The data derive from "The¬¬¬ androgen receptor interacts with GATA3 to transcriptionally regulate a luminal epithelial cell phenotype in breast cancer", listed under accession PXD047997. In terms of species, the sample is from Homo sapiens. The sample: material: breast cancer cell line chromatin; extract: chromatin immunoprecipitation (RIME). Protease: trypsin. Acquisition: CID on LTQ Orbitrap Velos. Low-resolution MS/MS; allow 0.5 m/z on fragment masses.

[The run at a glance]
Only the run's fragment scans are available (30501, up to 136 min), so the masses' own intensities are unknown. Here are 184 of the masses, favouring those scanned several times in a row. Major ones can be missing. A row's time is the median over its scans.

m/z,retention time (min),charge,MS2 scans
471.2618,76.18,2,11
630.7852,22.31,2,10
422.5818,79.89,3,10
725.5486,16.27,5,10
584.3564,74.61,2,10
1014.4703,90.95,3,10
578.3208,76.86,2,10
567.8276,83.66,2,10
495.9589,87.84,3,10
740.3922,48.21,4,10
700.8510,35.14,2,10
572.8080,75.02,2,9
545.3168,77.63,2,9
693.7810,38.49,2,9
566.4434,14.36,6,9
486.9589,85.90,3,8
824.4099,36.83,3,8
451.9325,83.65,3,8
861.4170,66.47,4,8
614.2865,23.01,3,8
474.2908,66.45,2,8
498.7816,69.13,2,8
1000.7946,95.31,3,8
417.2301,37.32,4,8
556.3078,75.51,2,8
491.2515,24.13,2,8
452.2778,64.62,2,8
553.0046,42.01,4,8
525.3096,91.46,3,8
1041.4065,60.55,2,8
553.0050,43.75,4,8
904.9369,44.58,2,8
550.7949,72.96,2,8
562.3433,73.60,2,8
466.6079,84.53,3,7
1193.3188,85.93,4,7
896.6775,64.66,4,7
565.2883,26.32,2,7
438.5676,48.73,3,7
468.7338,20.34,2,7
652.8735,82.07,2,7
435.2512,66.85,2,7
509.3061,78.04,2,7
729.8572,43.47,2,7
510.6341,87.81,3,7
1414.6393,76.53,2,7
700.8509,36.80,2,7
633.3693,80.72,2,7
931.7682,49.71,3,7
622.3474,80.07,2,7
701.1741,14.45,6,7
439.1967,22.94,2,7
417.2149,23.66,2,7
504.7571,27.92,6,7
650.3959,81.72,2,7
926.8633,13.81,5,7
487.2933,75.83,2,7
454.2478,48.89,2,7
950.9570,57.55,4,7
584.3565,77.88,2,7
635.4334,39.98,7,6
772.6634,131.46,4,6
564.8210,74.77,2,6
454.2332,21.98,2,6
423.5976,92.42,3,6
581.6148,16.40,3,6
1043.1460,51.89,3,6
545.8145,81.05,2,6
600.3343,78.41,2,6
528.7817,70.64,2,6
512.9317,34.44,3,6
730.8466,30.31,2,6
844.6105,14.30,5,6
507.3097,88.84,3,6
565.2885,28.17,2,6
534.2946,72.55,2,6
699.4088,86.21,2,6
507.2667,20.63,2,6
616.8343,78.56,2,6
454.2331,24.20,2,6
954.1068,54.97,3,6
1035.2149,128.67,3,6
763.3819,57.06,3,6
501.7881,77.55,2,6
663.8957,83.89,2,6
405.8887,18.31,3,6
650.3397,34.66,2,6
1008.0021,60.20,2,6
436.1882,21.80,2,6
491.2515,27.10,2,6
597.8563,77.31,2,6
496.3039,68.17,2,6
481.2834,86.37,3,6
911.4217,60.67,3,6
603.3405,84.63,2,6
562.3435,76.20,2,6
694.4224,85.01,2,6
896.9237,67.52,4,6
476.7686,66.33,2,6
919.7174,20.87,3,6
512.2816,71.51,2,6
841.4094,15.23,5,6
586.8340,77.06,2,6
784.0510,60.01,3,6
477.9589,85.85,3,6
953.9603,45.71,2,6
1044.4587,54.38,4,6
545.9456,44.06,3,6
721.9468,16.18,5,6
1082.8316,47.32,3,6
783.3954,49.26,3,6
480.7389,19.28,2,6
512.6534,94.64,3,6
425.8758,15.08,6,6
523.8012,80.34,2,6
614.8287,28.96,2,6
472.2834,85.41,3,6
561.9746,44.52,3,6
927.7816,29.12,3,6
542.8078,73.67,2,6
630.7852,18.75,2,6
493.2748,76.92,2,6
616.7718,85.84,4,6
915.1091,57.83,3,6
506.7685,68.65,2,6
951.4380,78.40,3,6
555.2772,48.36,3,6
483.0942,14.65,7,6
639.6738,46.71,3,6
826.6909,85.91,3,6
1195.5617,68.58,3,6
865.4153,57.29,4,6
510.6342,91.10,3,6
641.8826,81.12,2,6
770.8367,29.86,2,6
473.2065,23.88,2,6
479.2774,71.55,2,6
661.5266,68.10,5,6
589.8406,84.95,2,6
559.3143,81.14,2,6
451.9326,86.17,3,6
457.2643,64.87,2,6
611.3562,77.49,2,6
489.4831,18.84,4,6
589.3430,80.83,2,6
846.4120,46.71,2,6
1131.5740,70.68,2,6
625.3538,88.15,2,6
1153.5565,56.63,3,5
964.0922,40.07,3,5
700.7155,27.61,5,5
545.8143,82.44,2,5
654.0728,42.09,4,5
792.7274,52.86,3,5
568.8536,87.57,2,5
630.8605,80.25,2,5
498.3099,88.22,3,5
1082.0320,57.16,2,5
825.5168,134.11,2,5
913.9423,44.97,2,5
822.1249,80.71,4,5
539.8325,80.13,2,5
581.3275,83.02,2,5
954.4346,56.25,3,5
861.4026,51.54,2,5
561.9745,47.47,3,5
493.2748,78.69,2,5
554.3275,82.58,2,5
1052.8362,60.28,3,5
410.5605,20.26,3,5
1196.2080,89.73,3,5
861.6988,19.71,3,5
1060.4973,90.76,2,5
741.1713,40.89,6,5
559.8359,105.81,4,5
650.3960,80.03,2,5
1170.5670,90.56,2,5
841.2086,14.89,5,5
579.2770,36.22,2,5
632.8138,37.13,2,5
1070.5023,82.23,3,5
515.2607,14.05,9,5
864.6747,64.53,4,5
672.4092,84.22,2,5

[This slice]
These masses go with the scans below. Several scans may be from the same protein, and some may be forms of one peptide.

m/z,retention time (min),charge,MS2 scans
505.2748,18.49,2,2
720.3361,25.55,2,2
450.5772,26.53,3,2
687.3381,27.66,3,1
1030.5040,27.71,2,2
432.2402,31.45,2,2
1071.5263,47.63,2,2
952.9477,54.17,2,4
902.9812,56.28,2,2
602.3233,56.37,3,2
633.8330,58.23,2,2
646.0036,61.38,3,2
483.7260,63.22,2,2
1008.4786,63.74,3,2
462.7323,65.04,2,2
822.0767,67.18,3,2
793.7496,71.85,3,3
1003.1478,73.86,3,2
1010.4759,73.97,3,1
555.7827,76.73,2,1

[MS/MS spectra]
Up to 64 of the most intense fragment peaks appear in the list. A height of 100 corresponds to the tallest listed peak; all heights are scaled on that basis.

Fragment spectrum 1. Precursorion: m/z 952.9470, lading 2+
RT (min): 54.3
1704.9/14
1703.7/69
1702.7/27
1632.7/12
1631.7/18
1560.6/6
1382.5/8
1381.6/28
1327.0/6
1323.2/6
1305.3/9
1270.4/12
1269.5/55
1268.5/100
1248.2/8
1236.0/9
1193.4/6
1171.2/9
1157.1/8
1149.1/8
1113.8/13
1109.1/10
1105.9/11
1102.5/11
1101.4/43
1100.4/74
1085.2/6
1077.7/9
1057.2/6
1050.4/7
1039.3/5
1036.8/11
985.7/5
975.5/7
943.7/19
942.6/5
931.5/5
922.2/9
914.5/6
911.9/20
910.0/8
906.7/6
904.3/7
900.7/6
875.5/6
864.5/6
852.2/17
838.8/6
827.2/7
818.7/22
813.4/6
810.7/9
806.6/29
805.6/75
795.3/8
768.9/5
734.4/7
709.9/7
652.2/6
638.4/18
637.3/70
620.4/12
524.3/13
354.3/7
Assignments: 1100.4 = y11, 1268.5 = y13, 1381.6 = y14, 524.3 = b5, 637.3 = b6, 734.4 = b7, 805.6 = b8, 1560.6 = b15, 1631.7 = b16, 1702.7 = b17, 620.4 = b6-NH3, 943.7 = p-H2O^2+, 638.4 = b6 iso1, 806.6 = b8 iso1, 1101.4 = y11 iso1, 1269.5 = y13 iso1, 1382.5 = y14 iso1, 1632.7 = b16 iso1
Peptide call: GLPQQLPAPPDEDDSAAPS (0.90)

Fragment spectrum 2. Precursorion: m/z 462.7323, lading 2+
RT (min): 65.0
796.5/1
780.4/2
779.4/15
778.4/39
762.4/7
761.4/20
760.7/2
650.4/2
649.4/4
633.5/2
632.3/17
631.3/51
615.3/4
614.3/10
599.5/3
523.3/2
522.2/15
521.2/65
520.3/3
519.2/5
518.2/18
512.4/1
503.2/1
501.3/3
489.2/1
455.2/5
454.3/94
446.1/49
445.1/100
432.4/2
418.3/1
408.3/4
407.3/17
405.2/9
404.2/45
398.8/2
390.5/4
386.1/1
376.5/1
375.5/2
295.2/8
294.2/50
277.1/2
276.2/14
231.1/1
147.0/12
Assignments: 147.0 = y1, 294.2 = y2, 407.3 = y3, 521.2 = y4, 649.4 = y5, 276.2 = b3, 404.2 = b4, 518.2 = b5, 631.3 = b6, 778.4 = b7, 501.3 = b5-NH3, 614.3 = b6-NH3, 761.4 = b7-NH3, 405.2 = b4 iso1, 408.3 = y3 iso1, 519.2 = b5 iso1, 522.2 = y4 iso1, 615.3 = b6-NH3 iso1, 650.4 = y5 iso1, 762.4 = b7-NH3 iso1
Peptide call: GAFQNLFQ (0.99)

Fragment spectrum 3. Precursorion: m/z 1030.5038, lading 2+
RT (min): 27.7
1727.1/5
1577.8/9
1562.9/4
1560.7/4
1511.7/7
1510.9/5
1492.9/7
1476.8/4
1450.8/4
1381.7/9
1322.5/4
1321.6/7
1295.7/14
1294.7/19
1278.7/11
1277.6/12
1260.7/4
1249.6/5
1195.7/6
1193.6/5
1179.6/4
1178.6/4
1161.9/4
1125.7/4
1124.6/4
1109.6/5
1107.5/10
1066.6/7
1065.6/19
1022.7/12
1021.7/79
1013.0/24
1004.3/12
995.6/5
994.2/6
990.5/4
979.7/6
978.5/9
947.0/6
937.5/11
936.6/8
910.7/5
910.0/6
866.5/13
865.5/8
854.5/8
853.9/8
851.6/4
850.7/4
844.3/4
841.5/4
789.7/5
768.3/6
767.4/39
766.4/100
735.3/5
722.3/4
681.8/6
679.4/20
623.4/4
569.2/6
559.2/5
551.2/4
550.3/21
Assignments: 550.3 = y6, 679.4 = y7, 766.4 = y8, 865.5 = y9, 936.6 = y10, 1065.6 = y11, 1193.6 = y12, 1321.6 = y13, 1577.8 = y15, 853.9 = y16^2+, 910.0 = y17^2+, 995.6 = b8, 1124.6 = b9, 1195.7 = b10, 1294.7 = b11, 1381.7 = b12, 1510.9 = b13, 1560.7 = y15-NH3, 978.5 = b8-NH3, 1107.5 = b9-NH3, 1178.6 = b10-NH3, 1277.6 = b11-NH3, 1492.9 = b13-H2O, 1021.7 = p-H2O^2+, 551.2 = y6 iso1, 767.4 = y8 iso1, 979.7 = b8-NH3 iso1, 1066.6 = y11 iso1, 1125.7 = b9 iso1, 1179.6 = b10-NH3 iso1, 1278.7 = b11-NH3 iso1, 1295.7 = b11 iso1, 1322.5 = y13 iso1
Peptide call: QLLQQQQQEAVSEGSSSGR (0.99)

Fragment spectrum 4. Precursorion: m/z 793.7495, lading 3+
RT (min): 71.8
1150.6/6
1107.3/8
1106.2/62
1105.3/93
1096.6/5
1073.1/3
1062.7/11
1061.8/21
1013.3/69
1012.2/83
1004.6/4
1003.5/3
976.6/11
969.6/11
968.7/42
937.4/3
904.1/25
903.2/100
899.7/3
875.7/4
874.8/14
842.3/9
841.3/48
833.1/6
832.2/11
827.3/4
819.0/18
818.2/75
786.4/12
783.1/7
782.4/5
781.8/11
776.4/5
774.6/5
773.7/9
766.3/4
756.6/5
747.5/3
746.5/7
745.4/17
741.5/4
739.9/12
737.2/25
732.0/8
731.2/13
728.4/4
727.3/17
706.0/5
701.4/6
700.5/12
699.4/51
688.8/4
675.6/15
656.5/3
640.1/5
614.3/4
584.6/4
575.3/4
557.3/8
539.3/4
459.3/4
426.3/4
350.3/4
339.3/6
Assignments: 699.4 = y6, 350.3 = y6^2+, 786.4 = y7, 899.7 = y8, 675.6 = y12^2+, 739.9 = y13^2+, 818.2 = y15^2+, 874.8 = y16^2+, 903.2 = y17^2+, 968.7 = y18^2+, 1012.2 = y19^2+, 1061.8 = y20^2+, 1105.3 = y21^2+, 737.2 = y21^3+, 575.3 = b6, 745.4 = b8, 841.3 = b17^2+, 426.3 = b5-H2O, 557.3 = b6-H2O, 614.3 = b7-H2O, 727.3 = b8-H2O, 832.2 = b17-H2O^2+, 700.5 = y6 iso1, 728.4 = b8-H2O iso1, 746.5 = b8 iso1
Peptide call: AVSVSMGLGVEALEHLSPGEQLR (0.99)

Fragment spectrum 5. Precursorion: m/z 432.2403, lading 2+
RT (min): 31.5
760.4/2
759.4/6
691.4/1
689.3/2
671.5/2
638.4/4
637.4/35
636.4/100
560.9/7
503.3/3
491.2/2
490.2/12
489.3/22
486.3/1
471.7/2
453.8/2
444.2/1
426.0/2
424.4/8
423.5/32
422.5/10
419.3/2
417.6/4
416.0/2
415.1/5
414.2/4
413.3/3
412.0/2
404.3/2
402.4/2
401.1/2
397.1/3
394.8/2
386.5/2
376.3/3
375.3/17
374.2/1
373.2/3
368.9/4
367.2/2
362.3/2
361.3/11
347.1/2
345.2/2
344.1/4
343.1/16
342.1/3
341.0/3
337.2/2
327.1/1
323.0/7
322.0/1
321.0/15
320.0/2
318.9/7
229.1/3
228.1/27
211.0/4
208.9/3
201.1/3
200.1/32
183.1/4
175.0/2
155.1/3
Assignments: 361.3 = y3, 489.3 = y4, 636.4 = y5, 228.1 = b2, 375.3 = b3, 503.3 = b4, 689.3 = b6, 200.1 = a2, 423.5 = p-H2O^2+, 362.3 = y3 iso1, 376.3 = b3 iso1, 637.4 = y5 iso1
Peptide call: NLFQSVR (0.90)

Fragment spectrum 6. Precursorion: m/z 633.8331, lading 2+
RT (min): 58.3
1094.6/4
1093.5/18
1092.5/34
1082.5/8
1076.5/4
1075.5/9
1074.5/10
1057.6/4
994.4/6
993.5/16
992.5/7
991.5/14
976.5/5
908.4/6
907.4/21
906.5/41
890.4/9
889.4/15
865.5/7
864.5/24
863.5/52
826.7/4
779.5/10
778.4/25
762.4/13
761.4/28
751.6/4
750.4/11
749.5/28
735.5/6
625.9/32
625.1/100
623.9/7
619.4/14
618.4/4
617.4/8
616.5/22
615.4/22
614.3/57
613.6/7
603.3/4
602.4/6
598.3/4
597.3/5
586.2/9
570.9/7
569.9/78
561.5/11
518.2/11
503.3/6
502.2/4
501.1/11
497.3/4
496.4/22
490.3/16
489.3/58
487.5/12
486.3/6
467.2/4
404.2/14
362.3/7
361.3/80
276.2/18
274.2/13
Relative to scan 2, the neutral mass is about 342.20 Da heavier. The peaks in common include that scan's b3, b4, b5 and b7. Shifted by that mass: scan 2's y1 to 489.3 (y4 here), y3 to 749.5 (y6 here), y4 to 863.5 (y7 here), y5 to 991.5 (y8 here).
Assignments: 274.2 = y2, 361.3 = y3, 489.3 = y4, 749.5 = y6, 863.5 = y7, 991.5 = y8, 496.4 = y8^2+, 569.9 = y9^2+, 276.2 = b3, 404.2 = b4, 518.2 = b5, 778.4 = b7, 906.5 = b8, 993.5 = b9, 1092.5 = b10, 619.4 = y5-NH3, 487.5 = y8-H2O^2+, 501.1 = b5-NH3, 614.3 = b6-NH3, 761.4 = b7-NH3, 889.4 = b8-NH3, 976.5 = b9-NH3, 625.1 = p-H2O^2+, 362.3 = y3 iso1, 490.3 = y4 iso1, 502.2 = b5-NH3 iso1, 615.4 = b6-NH3 iso1, 750.4 = y6 iso1, 762.4 = b7-NH3 iso1, 779.5 = b7 iso1, 864.5 = y7 iso1, 890.4 = b8-NH3 iso1, 907.4 = b8 iso1, 992.5 = y8 iso1, 994.4 = b9 iso1, 1093.5 = b10 iso1
Peptide call: GAFQNLFQSVR (0.99)

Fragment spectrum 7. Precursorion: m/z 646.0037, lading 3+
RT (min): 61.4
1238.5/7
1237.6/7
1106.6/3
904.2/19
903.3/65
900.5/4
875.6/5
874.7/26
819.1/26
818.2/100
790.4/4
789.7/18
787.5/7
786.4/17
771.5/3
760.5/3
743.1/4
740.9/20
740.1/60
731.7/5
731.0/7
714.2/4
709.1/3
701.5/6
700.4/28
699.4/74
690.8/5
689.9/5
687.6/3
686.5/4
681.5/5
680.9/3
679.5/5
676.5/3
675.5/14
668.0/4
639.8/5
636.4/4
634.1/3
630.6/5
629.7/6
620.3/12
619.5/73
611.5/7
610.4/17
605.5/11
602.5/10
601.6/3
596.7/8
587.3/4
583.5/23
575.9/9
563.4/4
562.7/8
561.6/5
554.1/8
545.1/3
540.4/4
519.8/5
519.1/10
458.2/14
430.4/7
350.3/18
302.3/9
Against scan 4, the neutral mass is about 443.24 Da lighter. The peaks in common include scan 4's y6, y6^2+, y7, y12^2+, y13^2+, y15^2+, y16^2+ and y17^2+. Shifted by that mass, divided by the ion's charge: scan 4's b8 to 302.3 (b3 here), b17^2+ to 619.5 (b12^2+ here).
Assignments: 699.4 = y6, 350.3 = y6^2+, 786.4 = y7, 583.5 = y10^2+, 675.5 = y12^2+, 740.1 = y13^2+, 789.7 = y14^2+, 818.2 = y15^2+, 874.7 = y16^2+, 903.3 = y17^2+, 302.3 = b3, 458.2 = b5, 587.3 = b6, 771.5 = b8, 900.5 = b9, 575.9 = b11^2+, 1237.6 = b12, 619.5 = b12^2+, 668.0 = b13^2+, 610.4 = b12-H2O^2+, 519.1 = y9^2+ or b10^2+, 602.5 = y5 or y17^3+, 700.4 = y6 iso1, 787.5 = y7 iso1
Peptide call: MGLGVEALEHLSPGEQLR (0.99)

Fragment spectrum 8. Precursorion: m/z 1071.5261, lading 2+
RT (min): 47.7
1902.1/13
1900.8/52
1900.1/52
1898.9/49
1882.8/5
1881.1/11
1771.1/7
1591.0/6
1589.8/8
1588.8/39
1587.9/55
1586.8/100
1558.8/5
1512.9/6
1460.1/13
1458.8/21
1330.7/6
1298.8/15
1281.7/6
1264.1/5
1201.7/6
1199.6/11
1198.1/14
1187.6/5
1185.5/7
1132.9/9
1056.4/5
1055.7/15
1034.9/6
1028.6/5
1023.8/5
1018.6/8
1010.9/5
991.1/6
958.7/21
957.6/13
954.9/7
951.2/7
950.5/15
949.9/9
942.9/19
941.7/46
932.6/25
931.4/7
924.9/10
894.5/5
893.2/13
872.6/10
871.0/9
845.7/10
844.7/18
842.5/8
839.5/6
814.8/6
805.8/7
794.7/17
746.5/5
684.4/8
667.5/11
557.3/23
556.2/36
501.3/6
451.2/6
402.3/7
Assignments: 556.2 = y5, 684.4 = y6, 941.7 = y8, 1185.5 = y10, 1298.8 = y11, 844.7 = b8, 957.6 = b9, 1201.7 = b11, 1330.7 = b12, 1458.8 = b13, 1586.8 = b14, 842.5 = b15^2+, 1771.1 = b16, 1898.9 = b17, 667.5 = y6-NH3, 1281.7 = y11-NH3, 451.2 = b5-H2O, 1055.7 = b10-NH3, 1881.1 = b17-H2O, 1558.8 = a14, 845.7 = b8 iso1, 1587.9 = b14 iso1, 1900.1 = b17 iso1
Peptide call: RGPTGYLVLDEEQQPSQPQ (0.99)

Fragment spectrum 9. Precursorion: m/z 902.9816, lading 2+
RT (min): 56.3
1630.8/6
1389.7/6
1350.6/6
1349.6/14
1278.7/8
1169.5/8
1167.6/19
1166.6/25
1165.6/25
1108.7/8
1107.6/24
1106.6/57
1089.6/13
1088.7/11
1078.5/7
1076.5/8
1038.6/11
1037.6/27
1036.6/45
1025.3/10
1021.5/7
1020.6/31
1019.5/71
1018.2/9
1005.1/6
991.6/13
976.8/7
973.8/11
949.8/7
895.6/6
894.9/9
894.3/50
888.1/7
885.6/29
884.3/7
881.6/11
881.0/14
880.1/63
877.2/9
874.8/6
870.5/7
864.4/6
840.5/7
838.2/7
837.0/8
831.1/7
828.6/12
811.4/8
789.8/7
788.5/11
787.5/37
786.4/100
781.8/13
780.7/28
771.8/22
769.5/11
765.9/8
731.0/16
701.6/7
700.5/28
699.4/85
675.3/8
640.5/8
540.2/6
Relative to scan 7, this peptide measures about 131.04 Da lighter. Shared peaks include scan 7's y6, y7 and y12^2+. Moved by the same mass: scan 7's b8 to 640.5 (b7 here), b9 to 769.5 (b8 here), b12 to 1106.6 (b11 here).
Assignments: 699.4 = y6, 786.4 = y7, 1036.6 = y9, 1165.6 = y10, 1278.7 = y11, 1349.6 = y12, 675.3 = y12^2+, 640.5 = b7, 769.5 = b8, 1019.5 = b10, 1106.6 = b11, 1389.7 = b14, 1630.8 = b16, 731.0 = y13-H2O^2+, 991.6 = a10, 1078.5 = a11, 894.3 = p-H2O^2+, 894.9 = p-NH3^2+, 700.5 = y6 iso1, 787.5 = y7 iso1, 1020.6 = b10 iso1, 1037.6 = y9 iso1, 1107.6 = b11 iso1, 1350.6 = y12 iso1
Peptide call: GLGVEALEHLSPGEQLR (0.99)

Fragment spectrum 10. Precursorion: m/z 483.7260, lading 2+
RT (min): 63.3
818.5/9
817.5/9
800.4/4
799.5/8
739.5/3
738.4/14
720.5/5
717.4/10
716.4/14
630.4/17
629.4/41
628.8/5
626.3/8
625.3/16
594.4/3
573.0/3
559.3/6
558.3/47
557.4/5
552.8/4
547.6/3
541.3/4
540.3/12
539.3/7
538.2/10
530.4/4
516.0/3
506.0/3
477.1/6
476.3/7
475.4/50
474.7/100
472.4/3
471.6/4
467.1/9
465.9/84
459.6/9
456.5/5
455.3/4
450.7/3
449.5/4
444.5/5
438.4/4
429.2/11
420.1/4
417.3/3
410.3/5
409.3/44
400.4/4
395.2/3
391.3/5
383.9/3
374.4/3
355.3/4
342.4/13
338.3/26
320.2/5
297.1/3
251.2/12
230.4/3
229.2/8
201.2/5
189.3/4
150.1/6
Assignments: 150.1 = y1, 251.2 = y2, 338.3 = y3, 409.3 = y4, 538.2 = y5, 625.3 = y6, 738.4 = y7, 229.2 = b2, 342.4 = b3, 429.2 = b4, 558.3 = b5, 629.4 = b6, 716.4 = b7, 817.5 = b8, 320.2 = y3-H2O, 720.5 = y7-H2O, 540.3 = b5-H2O, 799.5 = b8-H2O, 201.2 = a2, 474.7 = p-H2O^2+, 410.3 = y4 iso1, 541.3 = b5-H2O iso1, 559.3 = b5 iso1, 626.3 = y6 iso1, 630.4 = b6 iso1, 739.5 = y7 iso1, 800.4 = b8-H2O iso1
Peptide call: DILSEASTM (0.99)

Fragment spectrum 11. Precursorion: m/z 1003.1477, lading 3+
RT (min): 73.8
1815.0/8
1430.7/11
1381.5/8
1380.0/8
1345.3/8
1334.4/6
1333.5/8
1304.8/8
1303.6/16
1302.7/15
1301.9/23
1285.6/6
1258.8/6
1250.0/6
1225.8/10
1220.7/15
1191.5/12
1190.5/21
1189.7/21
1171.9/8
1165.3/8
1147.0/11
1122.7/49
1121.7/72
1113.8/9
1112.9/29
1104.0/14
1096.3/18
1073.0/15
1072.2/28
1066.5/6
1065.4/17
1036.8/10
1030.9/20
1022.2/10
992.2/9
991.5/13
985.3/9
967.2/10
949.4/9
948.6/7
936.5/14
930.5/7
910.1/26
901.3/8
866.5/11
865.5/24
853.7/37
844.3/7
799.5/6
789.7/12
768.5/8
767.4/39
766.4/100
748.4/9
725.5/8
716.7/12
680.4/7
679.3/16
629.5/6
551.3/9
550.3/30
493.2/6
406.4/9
Relative to scan 3, this peptide measures about 947.43 Da heavier. Recurring here: scan 3's y6, y7, y8, y9, y10, y11, y16^2+ and y17^2+.
Assignments: 406.4 = y4, 493.2 = y5, 550.3 = y6, 679.3 = y7, 766.4 = y8, 865.5 = y9, 936.5 = y10, 1065.4 = y11, 725.5 = y14^2+, 789.7 = y15^2+, 853.7 = y16^2+, 910.1 = y17^2+, 1030.9 = y19^2+, 1096.3 = y20^2+, 1147.0 = y21^2+, 1190.5 = y22^2+, 1225.8 = y23^2+, 1333.5 = y25^2+, 629.5 = b6, 948.6 = b9, 1189.7 = b11, 1430.7 = b13, 1815.0 = b16, 1036.8 = b18^2+, 1072.2 = b19^2+, 1121.7 = b20^2+, 1165.3 = b21^2+, 1301.9 = b24^2+, 1345.3 = b25^2+, 748.4 = y8-H2O, 1303.6 = y13-H2O, 799.5 = b8-H2O, 930.5 = b9-H2O, 1285.6 = b12-NH3, 1220.7 = b22-H2O^2+, 551.3 = y6 iso1, 680.4 = y7 iso1, 767.4 = y8 iso1, 866.5 = y9 iso1, 1066.5 = y11 iso1, 1304.8 = y13-H2O iso1
Peptide call: DILSEASTMQLLQQQQQEAVSEGSSSGR (0.99)

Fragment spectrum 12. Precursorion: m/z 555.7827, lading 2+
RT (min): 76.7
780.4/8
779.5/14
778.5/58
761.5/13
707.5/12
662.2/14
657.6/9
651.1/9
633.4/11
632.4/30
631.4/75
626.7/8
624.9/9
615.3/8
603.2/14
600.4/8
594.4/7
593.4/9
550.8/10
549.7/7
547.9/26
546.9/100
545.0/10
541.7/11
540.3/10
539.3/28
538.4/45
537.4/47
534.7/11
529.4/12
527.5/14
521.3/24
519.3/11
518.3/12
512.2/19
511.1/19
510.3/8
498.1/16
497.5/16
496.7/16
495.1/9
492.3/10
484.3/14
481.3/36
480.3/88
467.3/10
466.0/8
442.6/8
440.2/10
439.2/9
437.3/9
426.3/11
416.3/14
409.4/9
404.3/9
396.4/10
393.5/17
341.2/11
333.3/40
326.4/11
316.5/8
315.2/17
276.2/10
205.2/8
Against scan 6, the neutral mass is about 156.10 Da lighter. The peaks in common include that scan's b3, b4, b5 and b7. Shifted by that mass: that scan's y3 to 205.2 (y2 here), y4 to 333.3 (y3 here), y6 to 593.4 (y5 here), y7 to 707.5 (y6 here).
Assignments: 205.2 = y2, 333.3 = y3, 480.3 = y4, 593.4 = y5, 707.5 = y6, 276.2 = b3, 404.3 = b4, 518.3 = b5, 631.4 = b6, 778.5 = b7, 761.5 = b7-NH3, 546.9 = p-H2O^2+, 481.3 = y4 iso1, 632.4 = b6 iso1, 779.5 = b7 iso1
Peptide call: GAFQNLFQSV (0.99)

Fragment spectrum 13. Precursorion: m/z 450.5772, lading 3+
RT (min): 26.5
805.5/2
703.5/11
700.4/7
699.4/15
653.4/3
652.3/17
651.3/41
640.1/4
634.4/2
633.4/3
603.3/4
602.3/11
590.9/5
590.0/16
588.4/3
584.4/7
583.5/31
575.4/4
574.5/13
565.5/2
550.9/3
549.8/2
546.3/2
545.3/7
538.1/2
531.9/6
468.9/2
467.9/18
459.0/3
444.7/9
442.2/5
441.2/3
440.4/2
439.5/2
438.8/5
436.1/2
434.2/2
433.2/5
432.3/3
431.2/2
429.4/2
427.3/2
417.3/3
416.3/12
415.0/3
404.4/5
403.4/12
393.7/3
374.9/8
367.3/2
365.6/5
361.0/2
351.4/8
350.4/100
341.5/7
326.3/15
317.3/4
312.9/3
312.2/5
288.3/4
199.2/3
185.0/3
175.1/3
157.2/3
Against scan 9, the neutral mass is about 455.24 Da lighter. Recurring here: scan 9's y6. Shifted by that mass: that scan's b7 to 185.0 (b2 here), b11 to 651.3 (b6 here).
Assignments: 175.1 = y1, 288.3 = y2, 416.3 = y3, 545.3 = y4, 602.3 = y5, 699.4 = y6, 350.4 = y6^2+, 393.7 = y7^2+, 583.5 = y10^2+, 185.0 = b2, 651.3 = b6, 326.3 = b6^2+, 374.9 = b7^2+, 805.5 = b8, 403.4 = b8^2+, 467.9 = b9^2+, 588.4 = b11^2+, 574.5 = y10-H2O^2+, 433.2 = b4-H2O, 444.7 = p-H2O^3+, 417.3 = y3 iso1, 603.3 = y5 iso1, 652.3 = b6 iso1, 700.4 = y6 iso1
Peptide call: ALEHLSPGEQLR (0.99)

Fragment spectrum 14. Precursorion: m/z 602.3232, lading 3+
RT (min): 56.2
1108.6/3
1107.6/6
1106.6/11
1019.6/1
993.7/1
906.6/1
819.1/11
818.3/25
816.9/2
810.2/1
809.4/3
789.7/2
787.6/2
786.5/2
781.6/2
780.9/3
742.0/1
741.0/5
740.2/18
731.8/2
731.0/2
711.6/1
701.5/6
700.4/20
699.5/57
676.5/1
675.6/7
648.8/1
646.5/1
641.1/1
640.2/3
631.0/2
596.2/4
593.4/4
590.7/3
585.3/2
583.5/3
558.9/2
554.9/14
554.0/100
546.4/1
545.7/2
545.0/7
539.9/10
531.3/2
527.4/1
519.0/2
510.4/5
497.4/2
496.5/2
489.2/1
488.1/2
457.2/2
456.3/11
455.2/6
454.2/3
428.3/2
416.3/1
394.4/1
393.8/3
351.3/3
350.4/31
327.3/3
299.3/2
The same neutral mass as scan 9, at another charge and at about the same time. Shared peaks include that scan's b11, y6 and y12^2+.
Assignments: 699.5 = y6, 350.4 = y6^2+, 393.8 = y7^2+, 675.6 = y12^2+, 740.2 = y13^2+, 789.7 = y14^2+, 818.3 = y15^2+, 327.3 = b4, 456.3 = b5, 1106.6 = b11, 554.0 = b11^2+, 731.0 = y13-H2O^2+, 593.4 = b12-H2O^2+, 457.2 = b5 iso1, 700.4 = y6 iso1, 1107.6 = b11 iso1
Peptide call: GLGVEALEHLSPGEQLR (0.99)

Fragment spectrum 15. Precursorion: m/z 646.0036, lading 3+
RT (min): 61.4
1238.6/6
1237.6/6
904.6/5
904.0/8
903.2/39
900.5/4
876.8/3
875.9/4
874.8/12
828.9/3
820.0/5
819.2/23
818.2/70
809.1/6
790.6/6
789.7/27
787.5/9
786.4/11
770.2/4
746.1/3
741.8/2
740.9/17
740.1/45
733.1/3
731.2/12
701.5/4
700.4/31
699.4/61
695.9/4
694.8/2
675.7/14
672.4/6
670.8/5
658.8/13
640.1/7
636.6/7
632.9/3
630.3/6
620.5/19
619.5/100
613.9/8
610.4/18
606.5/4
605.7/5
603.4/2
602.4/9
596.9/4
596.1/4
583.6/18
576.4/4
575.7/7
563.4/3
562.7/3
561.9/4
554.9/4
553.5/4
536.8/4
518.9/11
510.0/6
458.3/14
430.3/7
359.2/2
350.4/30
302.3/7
Same precursor as scan 7 and at about the same time. Recurring here: scan 7's y6^2+, y7, y12^2+, y13^2+, y14^2+, y15^2+, y16^2+ and y17^2+.
Assignments: 602.4 = y5, 699.4 = y6, 350.4 = y6^2+, 786.4 = y7, 518.9 = y9^2+, 675.7 = y12^2+, 740.1 = y13^2+, 789.7 = y14^2+, 818.2 = y15^2+, 874.8 = y16^2+, 903.2 = y17^2+, 359.2 = b4, 458.3 = b5, 900.5 = b9, 1237.6 = b12, 619.5 = b12^2+, 610.4 = b12-H2O^2+, 658.8 = b13-H2O^2+, 430.3 = a5, 583.6 = y10^2+ or y16^3+, 731.2 = y13-H2O^2+ or y13-NH3^2+, 603.4 = y5 iso1, 700.4 = y6 iso1, 1238.6 = b12 iso1
Peptide call: MGLGVEALEHLSPGEQLR (0.99)

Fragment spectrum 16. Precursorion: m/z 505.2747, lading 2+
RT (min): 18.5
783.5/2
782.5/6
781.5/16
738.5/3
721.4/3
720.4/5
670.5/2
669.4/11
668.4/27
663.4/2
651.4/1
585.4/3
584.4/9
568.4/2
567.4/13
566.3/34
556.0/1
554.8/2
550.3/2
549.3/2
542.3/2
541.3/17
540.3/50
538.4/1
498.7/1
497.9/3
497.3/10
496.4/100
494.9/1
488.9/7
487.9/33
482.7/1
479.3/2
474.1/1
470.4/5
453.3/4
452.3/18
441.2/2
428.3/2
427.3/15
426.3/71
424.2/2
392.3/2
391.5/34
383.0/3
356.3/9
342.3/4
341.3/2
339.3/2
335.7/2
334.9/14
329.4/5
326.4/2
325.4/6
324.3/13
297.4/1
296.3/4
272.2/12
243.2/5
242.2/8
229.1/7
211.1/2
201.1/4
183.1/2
Assignments: 272.2 = y2, 329.4 = y3, 426.3 = y4, 540.3 = y5, 668.4 = y6, 334.9 = y6^2+, 781.5 = y7, 391.5 = y7^2+, 229.1 = b2, 342.3 = b3, 470.4 = b4, 584.4 = b5, 738.5 = b7, 211.1 = b2-H2O, 324.3 = b3-H2O, 452.3 = b4-H2O, 566.3 = b5-H2O, 720.4 = b7-H2O, 201.1 = a2, 496.4 = p-H2O^2+, 427.3 = y4 iso1, 541.3 = y5 iso1, 585.4 = b5 iso1, 669.4 = y6 iso1, 782.5 = y7 iso1
Peptide call: EVIQNPGPR (0.99)

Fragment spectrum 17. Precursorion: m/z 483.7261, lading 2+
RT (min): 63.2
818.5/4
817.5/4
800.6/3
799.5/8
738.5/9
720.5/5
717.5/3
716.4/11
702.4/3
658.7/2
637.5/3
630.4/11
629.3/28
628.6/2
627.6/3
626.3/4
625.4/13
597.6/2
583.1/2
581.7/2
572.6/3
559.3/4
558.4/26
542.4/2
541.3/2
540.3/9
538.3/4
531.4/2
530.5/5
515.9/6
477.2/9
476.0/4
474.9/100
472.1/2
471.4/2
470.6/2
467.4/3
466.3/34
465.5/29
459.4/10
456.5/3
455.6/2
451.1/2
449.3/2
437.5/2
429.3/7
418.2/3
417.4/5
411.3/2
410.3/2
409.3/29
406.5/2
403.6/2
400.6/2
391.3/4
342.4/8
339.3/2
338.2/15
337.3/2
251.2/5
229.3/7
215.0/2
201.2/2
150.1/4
The same precursor as scan 10 and at about the same time. Recurring here: that scan's b8, y1, y2, y3, y4, y5, y6 and y7.
Assignments: 150.1 = y1, 251.2 = y2, 338.2 = y3, 409.3 = y4, 538.3 = y5, 625.4 = y6, 738.5 = y7, 229.3 = b2, 342.4 = b3, 429.3 = b4, 558.4 = b5, 629.3 = b6, 716.4 = b7, 817.5 = b8, 391.3 = y4-H2O, 411.3 = b4-H2O, 540.3 = b5-H2O, 799.5 = b8-H2O, 201.2 = a2, 474.9 = p-H2O^2+, 410.3 = y4 iso1, 541.3 = b5-H2O iso1, 559.3 = b5 iso1, 626.3 = y6 iso1, 630.4 = b6 iso1, 717.5 = b7 iso1, 800.6 = b8-H2O iso1
Peptide call: DILSEASTM (0.99)

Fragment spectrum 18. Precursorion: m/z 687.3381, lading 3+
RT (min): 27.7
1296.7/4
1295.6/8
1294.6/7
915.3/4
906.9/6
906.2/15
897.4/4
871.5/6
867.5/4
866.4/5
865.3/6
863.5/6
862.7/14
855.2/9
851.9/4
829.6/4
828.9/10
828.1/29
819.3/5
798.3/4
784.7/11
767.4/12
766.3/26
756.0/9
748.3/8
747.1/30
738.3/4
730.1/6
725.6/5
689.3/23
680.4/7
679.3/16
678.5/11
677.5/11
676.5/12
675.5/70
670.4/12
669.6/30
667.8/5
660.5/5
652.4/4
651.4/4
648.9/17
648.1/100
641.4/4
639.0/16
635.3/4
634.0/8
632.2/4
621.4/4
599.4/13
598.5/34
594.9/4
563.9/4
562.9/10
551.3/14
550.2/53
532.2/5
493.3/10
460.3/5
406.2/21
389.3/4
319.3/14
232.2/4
Same neutral mass as scan 3, at another charge and at about the same time. Shared peaks include that scan's b11, y6, y7, y8 and y9.
Assignments: 232.2 = y2, 319.3 = y3, 406.2 = y4, 493.3 = y5, 550.2 = y6, 679.3 = y7, 766.3 = y8, 865.3 = y9, 725.6 = y14^2+, 867.5 = b7, 562.9 = b9^2+, 598.5 = b10^2+, 1294.6 = b11, 648.1 = b11^2+, 756.0 = b13^2+, 784.7 = b14^2+, 828.1 = b15^2+, 871.5 = b16^2+, 532.2 = y6-H2O, 652.4 = y13-H2O^2+, 639.0 = b11-H2O^2+, 747.1 = b13-H2O^2+, 862.7 = b16-H2O^2+, 906.2 = b17-H2O^2+, 551.3 = y6 iso1, 680.4 = y7 iso1, 767.4 = y8 iso1
Peptide call: QLLQQQQQEAVSEGSSSGR (0.99)

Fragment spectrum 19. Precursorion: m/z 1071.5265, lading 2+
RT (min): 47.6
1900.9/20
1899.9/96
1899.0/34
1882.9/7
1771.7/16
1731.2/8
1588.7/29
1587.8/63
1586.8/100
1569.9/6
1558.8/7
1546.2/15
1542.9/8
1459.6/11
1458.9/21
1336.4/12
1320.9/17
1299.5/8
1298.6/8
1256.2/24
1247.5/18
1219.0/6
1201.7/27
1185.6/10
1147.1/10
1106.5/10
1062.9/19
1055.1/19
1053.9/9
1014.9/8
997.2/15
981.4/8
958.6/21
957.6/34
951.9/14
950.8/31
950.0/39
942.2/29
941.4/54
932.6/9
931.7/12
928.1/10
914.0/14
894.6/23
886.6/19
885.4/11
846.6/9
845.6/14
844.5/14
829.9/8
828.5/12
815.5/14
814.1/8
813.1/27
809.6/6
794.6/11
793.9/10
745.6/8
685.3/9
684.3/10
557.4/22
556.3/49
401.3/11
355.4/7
Same precursor as scan 8 and at about the same time. Shared peaks include that scan's b13, b14, b17, y5, y6, y8, y10 and y11.
Assignments: 556.3 = y5, 684.3 = y6, 941.4 = y8, 1185.6 = y10, 1298.6 = y11, 745.6 = b7, 844.5 = b8, 957.6 = b9, 1201.7 = b11, 1458.9 = b13, 1586.8 = b14, 1899.0 = b17, 950.0 = b17^2+, 355.4 = y3-NH3, 1569.9 = b14-NH3, 1558.8 = a14, 557.4 = y5 iso1, 942.2 = y8 iso1, 958.6 = b9 iso1, 1299.5 = y11 iso1, 1587.8 = b14 iso1
Peptide call: RGPTGYLVLDEEQQPSQPQ (0.90)

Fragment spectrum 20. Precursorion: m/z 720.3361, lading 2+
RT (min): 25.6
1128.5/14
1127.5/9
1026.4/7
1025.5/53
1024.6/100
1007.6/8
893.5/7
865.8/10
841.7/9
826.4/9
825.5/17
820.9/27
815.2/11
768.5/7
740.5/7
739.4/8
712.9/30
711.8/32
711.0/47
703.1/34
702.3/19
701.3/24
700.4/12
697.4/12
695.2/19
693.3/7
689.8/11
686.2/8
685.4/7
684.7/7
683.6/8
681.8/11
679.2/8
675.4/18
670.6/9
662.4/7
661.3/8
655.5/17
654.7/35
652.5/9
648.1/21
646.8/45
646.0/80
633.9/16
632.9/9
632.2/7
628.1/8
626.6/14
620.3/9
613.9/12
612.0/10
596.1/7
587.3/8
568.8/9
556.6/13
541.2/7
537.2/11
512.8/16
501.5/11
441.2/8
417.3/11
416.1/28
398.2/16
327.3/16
Assignments: 652.5 = y5, 739.4 = y6, 1024.6 = y9, 512.8 = y9^2+, 620.3 = y12^2+, 416.1 = b5, 701.3 = b8, 654.7 = b13^2+, 398.2 = b5-H2O, 596.1 = b7-H2O, 1127.5 = b12-H2O, 1128.5 = b12-NH3, 711.0 = p-H2O^2+, 417.3 = b5 iso1, 1025.5 = y9 iso1
Peptide call: EASGAPTSSKDNYL (0.99)

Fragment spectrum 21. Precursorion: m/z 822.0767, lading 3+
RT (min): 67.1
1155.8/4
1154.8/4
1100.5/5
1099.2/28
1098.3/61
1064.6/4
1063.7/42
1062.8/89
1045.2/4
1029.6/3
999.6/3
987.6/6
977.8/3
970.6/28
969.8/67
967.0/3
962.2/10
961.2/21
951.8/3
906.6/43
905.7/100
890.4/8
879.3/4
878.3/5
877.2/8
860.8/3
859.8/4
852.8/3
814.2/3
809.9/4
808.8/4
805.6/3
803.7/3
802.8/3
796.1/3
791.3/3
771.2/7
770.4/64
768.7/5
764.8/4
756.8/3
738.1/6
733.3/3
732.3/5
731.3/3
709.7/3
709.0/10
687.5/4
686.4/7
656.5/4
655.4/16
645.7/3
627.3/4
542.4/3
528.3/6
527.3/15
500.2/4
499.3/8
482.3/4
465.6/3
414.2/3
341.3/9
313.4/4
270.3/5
Assignments: 686.4 = y6, 738.1 = y13^2+, 877.2 = y15^2+, 905.7 = y16^2+, 969.8 = y17^2+, 1062.8 = y18^2+, 709.0 = y18^3+, 1098.3 = y19^2+, 1154.8 = y20^2+, 770.4 = y20^3+, 270.3 = b3, 341.3 = b4, 527.3 = b5, 655.4 = b6, 1029.6 = b10-H2O, 528.3 = b5 iso1, 656.5 = b6 iso1, 687.5 = y6 iso1
Peptide call: GVIAWQGDYGEFVIKDPDEVAR (0.90)

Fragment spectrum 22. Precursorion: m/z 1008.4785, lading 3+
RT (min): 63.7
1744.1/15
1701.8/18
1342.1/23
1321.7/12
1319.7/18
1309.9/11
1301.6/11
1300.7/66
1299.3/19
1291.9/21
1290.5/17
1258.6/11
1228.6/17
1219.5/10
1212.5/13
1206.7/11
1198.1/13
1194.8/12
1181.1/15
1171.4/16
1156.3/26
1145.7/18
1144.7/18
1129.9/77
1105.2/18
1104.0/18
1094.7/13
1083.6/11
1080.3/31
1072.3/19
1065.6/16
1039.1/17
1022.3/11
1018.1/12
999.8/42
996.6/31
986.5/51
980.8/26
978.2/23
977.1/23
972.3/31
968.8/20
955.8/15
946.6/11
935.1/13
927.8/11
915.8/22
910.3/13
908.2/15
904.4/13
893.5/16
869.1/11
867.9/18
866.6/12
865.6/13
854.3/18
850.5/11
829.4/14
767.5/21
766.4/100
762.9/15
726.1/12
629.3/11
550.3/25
Compared with scan 11, the neutral mass is about 15.99 Da heavier. Shared peaks include scan 11's b6, y6, y8, y9, y11 and y17^2+. Moved by the same mass, divided by the ion's charge: that scan's b19^2+ to 1080.3, b20^2+ to 1129.9, b24^2+ to 1309.9, y20^2+ to 1104.0, y22^2+ to 1198.1.
Assignments: 550.3 = y6, 766.4 = y8, 865.6 = y9, 1065.6 = y11, 1321.7 = y13, 910.3 = y17^2+, 1104.0 = y20^2+, 1198.1 = y22^2+, 629.3 = b6, 1080.3 = b19^2+, 1129.9 = b20^2+, 1309.9 = b24^2+, 1228.6 = b22-H2O^2+, 1300.7 = b24-H2O^2+ or b12-H2O, 767.5 = y8 iso1
Peptide call: DILSEASTM[Oxidation]QLLQQQQQEAVSEGSSSGR (0.90)

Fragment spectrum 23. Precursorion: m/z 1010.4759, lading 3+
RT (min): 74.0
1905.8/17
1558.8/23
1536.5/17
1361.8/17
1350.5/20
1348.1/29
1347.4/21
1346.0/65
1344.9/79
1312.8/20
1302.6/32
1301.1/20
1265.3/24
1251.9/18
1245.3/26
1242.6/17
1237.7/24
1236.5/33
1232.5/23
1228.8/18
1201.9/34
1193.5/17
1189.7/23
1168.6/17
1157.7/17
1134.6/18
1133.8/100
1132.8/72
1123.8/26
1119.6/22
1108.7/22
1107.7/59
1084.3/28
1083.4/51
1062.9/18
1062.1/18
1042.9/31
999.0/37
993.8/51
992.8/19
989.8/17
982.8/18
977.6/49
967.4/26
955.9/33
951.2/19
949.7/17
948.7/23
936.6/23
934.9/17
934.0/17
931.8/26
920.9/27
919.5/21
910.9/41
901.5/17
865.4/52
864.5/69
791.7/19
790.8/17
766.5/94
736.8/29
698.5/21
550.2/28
Assignments: 550.2 = y6, 766.5 = y8, 936.6 = y10, 736.8 = y14^2+, 864.5 = y16^2+, 920.9 = y17^2+, 977.6 = y18^2+, 1157.7 = y21^2+, 1236.5 = y23^2+, 1301.1 = y24^2+, 1344.9 = y25^2+, 1189.7 = b11, 1302.6 = b12, 1558.8 = b14, 1083.4 = b19^2+, 1132.8 = b20^2+, 1312.8 = b24^2+, 919.5 = y10-NH3, 698.5 = b7-H2O, 1123.8 = b20-H2O^2+, 1347.4 = b25-H2O^2+
Peptide call: DILSEASTMQLLQQQQQEAVSEGSSSGR and a sodium ion in place of a proton (+21.982 Da), position not fixed by the fragments (0.40); something unlisted (0.60)

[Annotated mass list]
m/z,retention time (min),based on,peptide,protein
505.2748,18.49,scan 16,EVIQNPGPR,AR
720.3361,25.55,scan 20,EASGAPTSSKDNYL,AR
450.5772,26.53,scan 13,ALEHLSPGEQLR,AR
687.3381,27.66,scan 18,QLLQQQQQEAVSEGSSSGR,AR
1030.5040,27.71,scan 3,QLLQQQQQEAVSEGSSSGR,AR
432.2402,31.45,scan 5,NLFQSVR,AR
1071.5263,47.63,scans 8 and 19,RGPTGYLVLDEEQQPSQPQ,AR
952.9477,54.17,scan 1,GLPQQLPAPPDEDDSAAPS,AR
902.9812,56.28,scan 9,GLGVEALEHLSPGEQLR,AR
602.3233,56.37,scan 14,GLGVEALEHLSPGEQLR,AR
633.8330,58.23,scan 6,GAFQNLFQSVR,AR
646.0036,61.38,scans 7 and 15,MGLGVEALEHLSPGEQLR,AR
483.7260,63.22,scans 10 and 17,DILSEASTM,AR
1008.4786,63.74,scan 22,DILSEASTM[Oxidation]QLLQQQQQEAVSEGSSSGR,AR
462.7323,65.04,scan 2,GAFQNLFQ,AR
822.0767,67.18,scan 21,GVIAWQGDYGEFVIKDPDEVAR,ERF (or a close relative)
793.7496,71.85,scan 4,AVSVSMGLGVEALEHLSPGEQLR,AR
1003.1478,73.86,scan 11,DILSEASTMQLLQQQQQEAVSEGSSSGR,AR
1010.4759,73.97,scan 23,"DILSEASTMQLLQQQQQEAVSEGSSSGR plus a sodium ion in place of a proton (+21.982 Da), site not determined (only a guess)","AR, if the peptide is right"
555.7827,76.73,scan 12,GAFQNLFQSV,AR

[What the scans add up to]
- Scans 1, 2, 3, 4, 5, 6, 7, 8, 9, 10, 11, 12, 13, 14, 15, 16, 17, 18, 19, 20 and 22: 15 peptides of Androgen receptor (AR, P10275). These scans cover residues 21-40, 102-120, 144-162, 183-210, 213-226 and 242-264 of its 920 residues. Scan 23 may belong here too.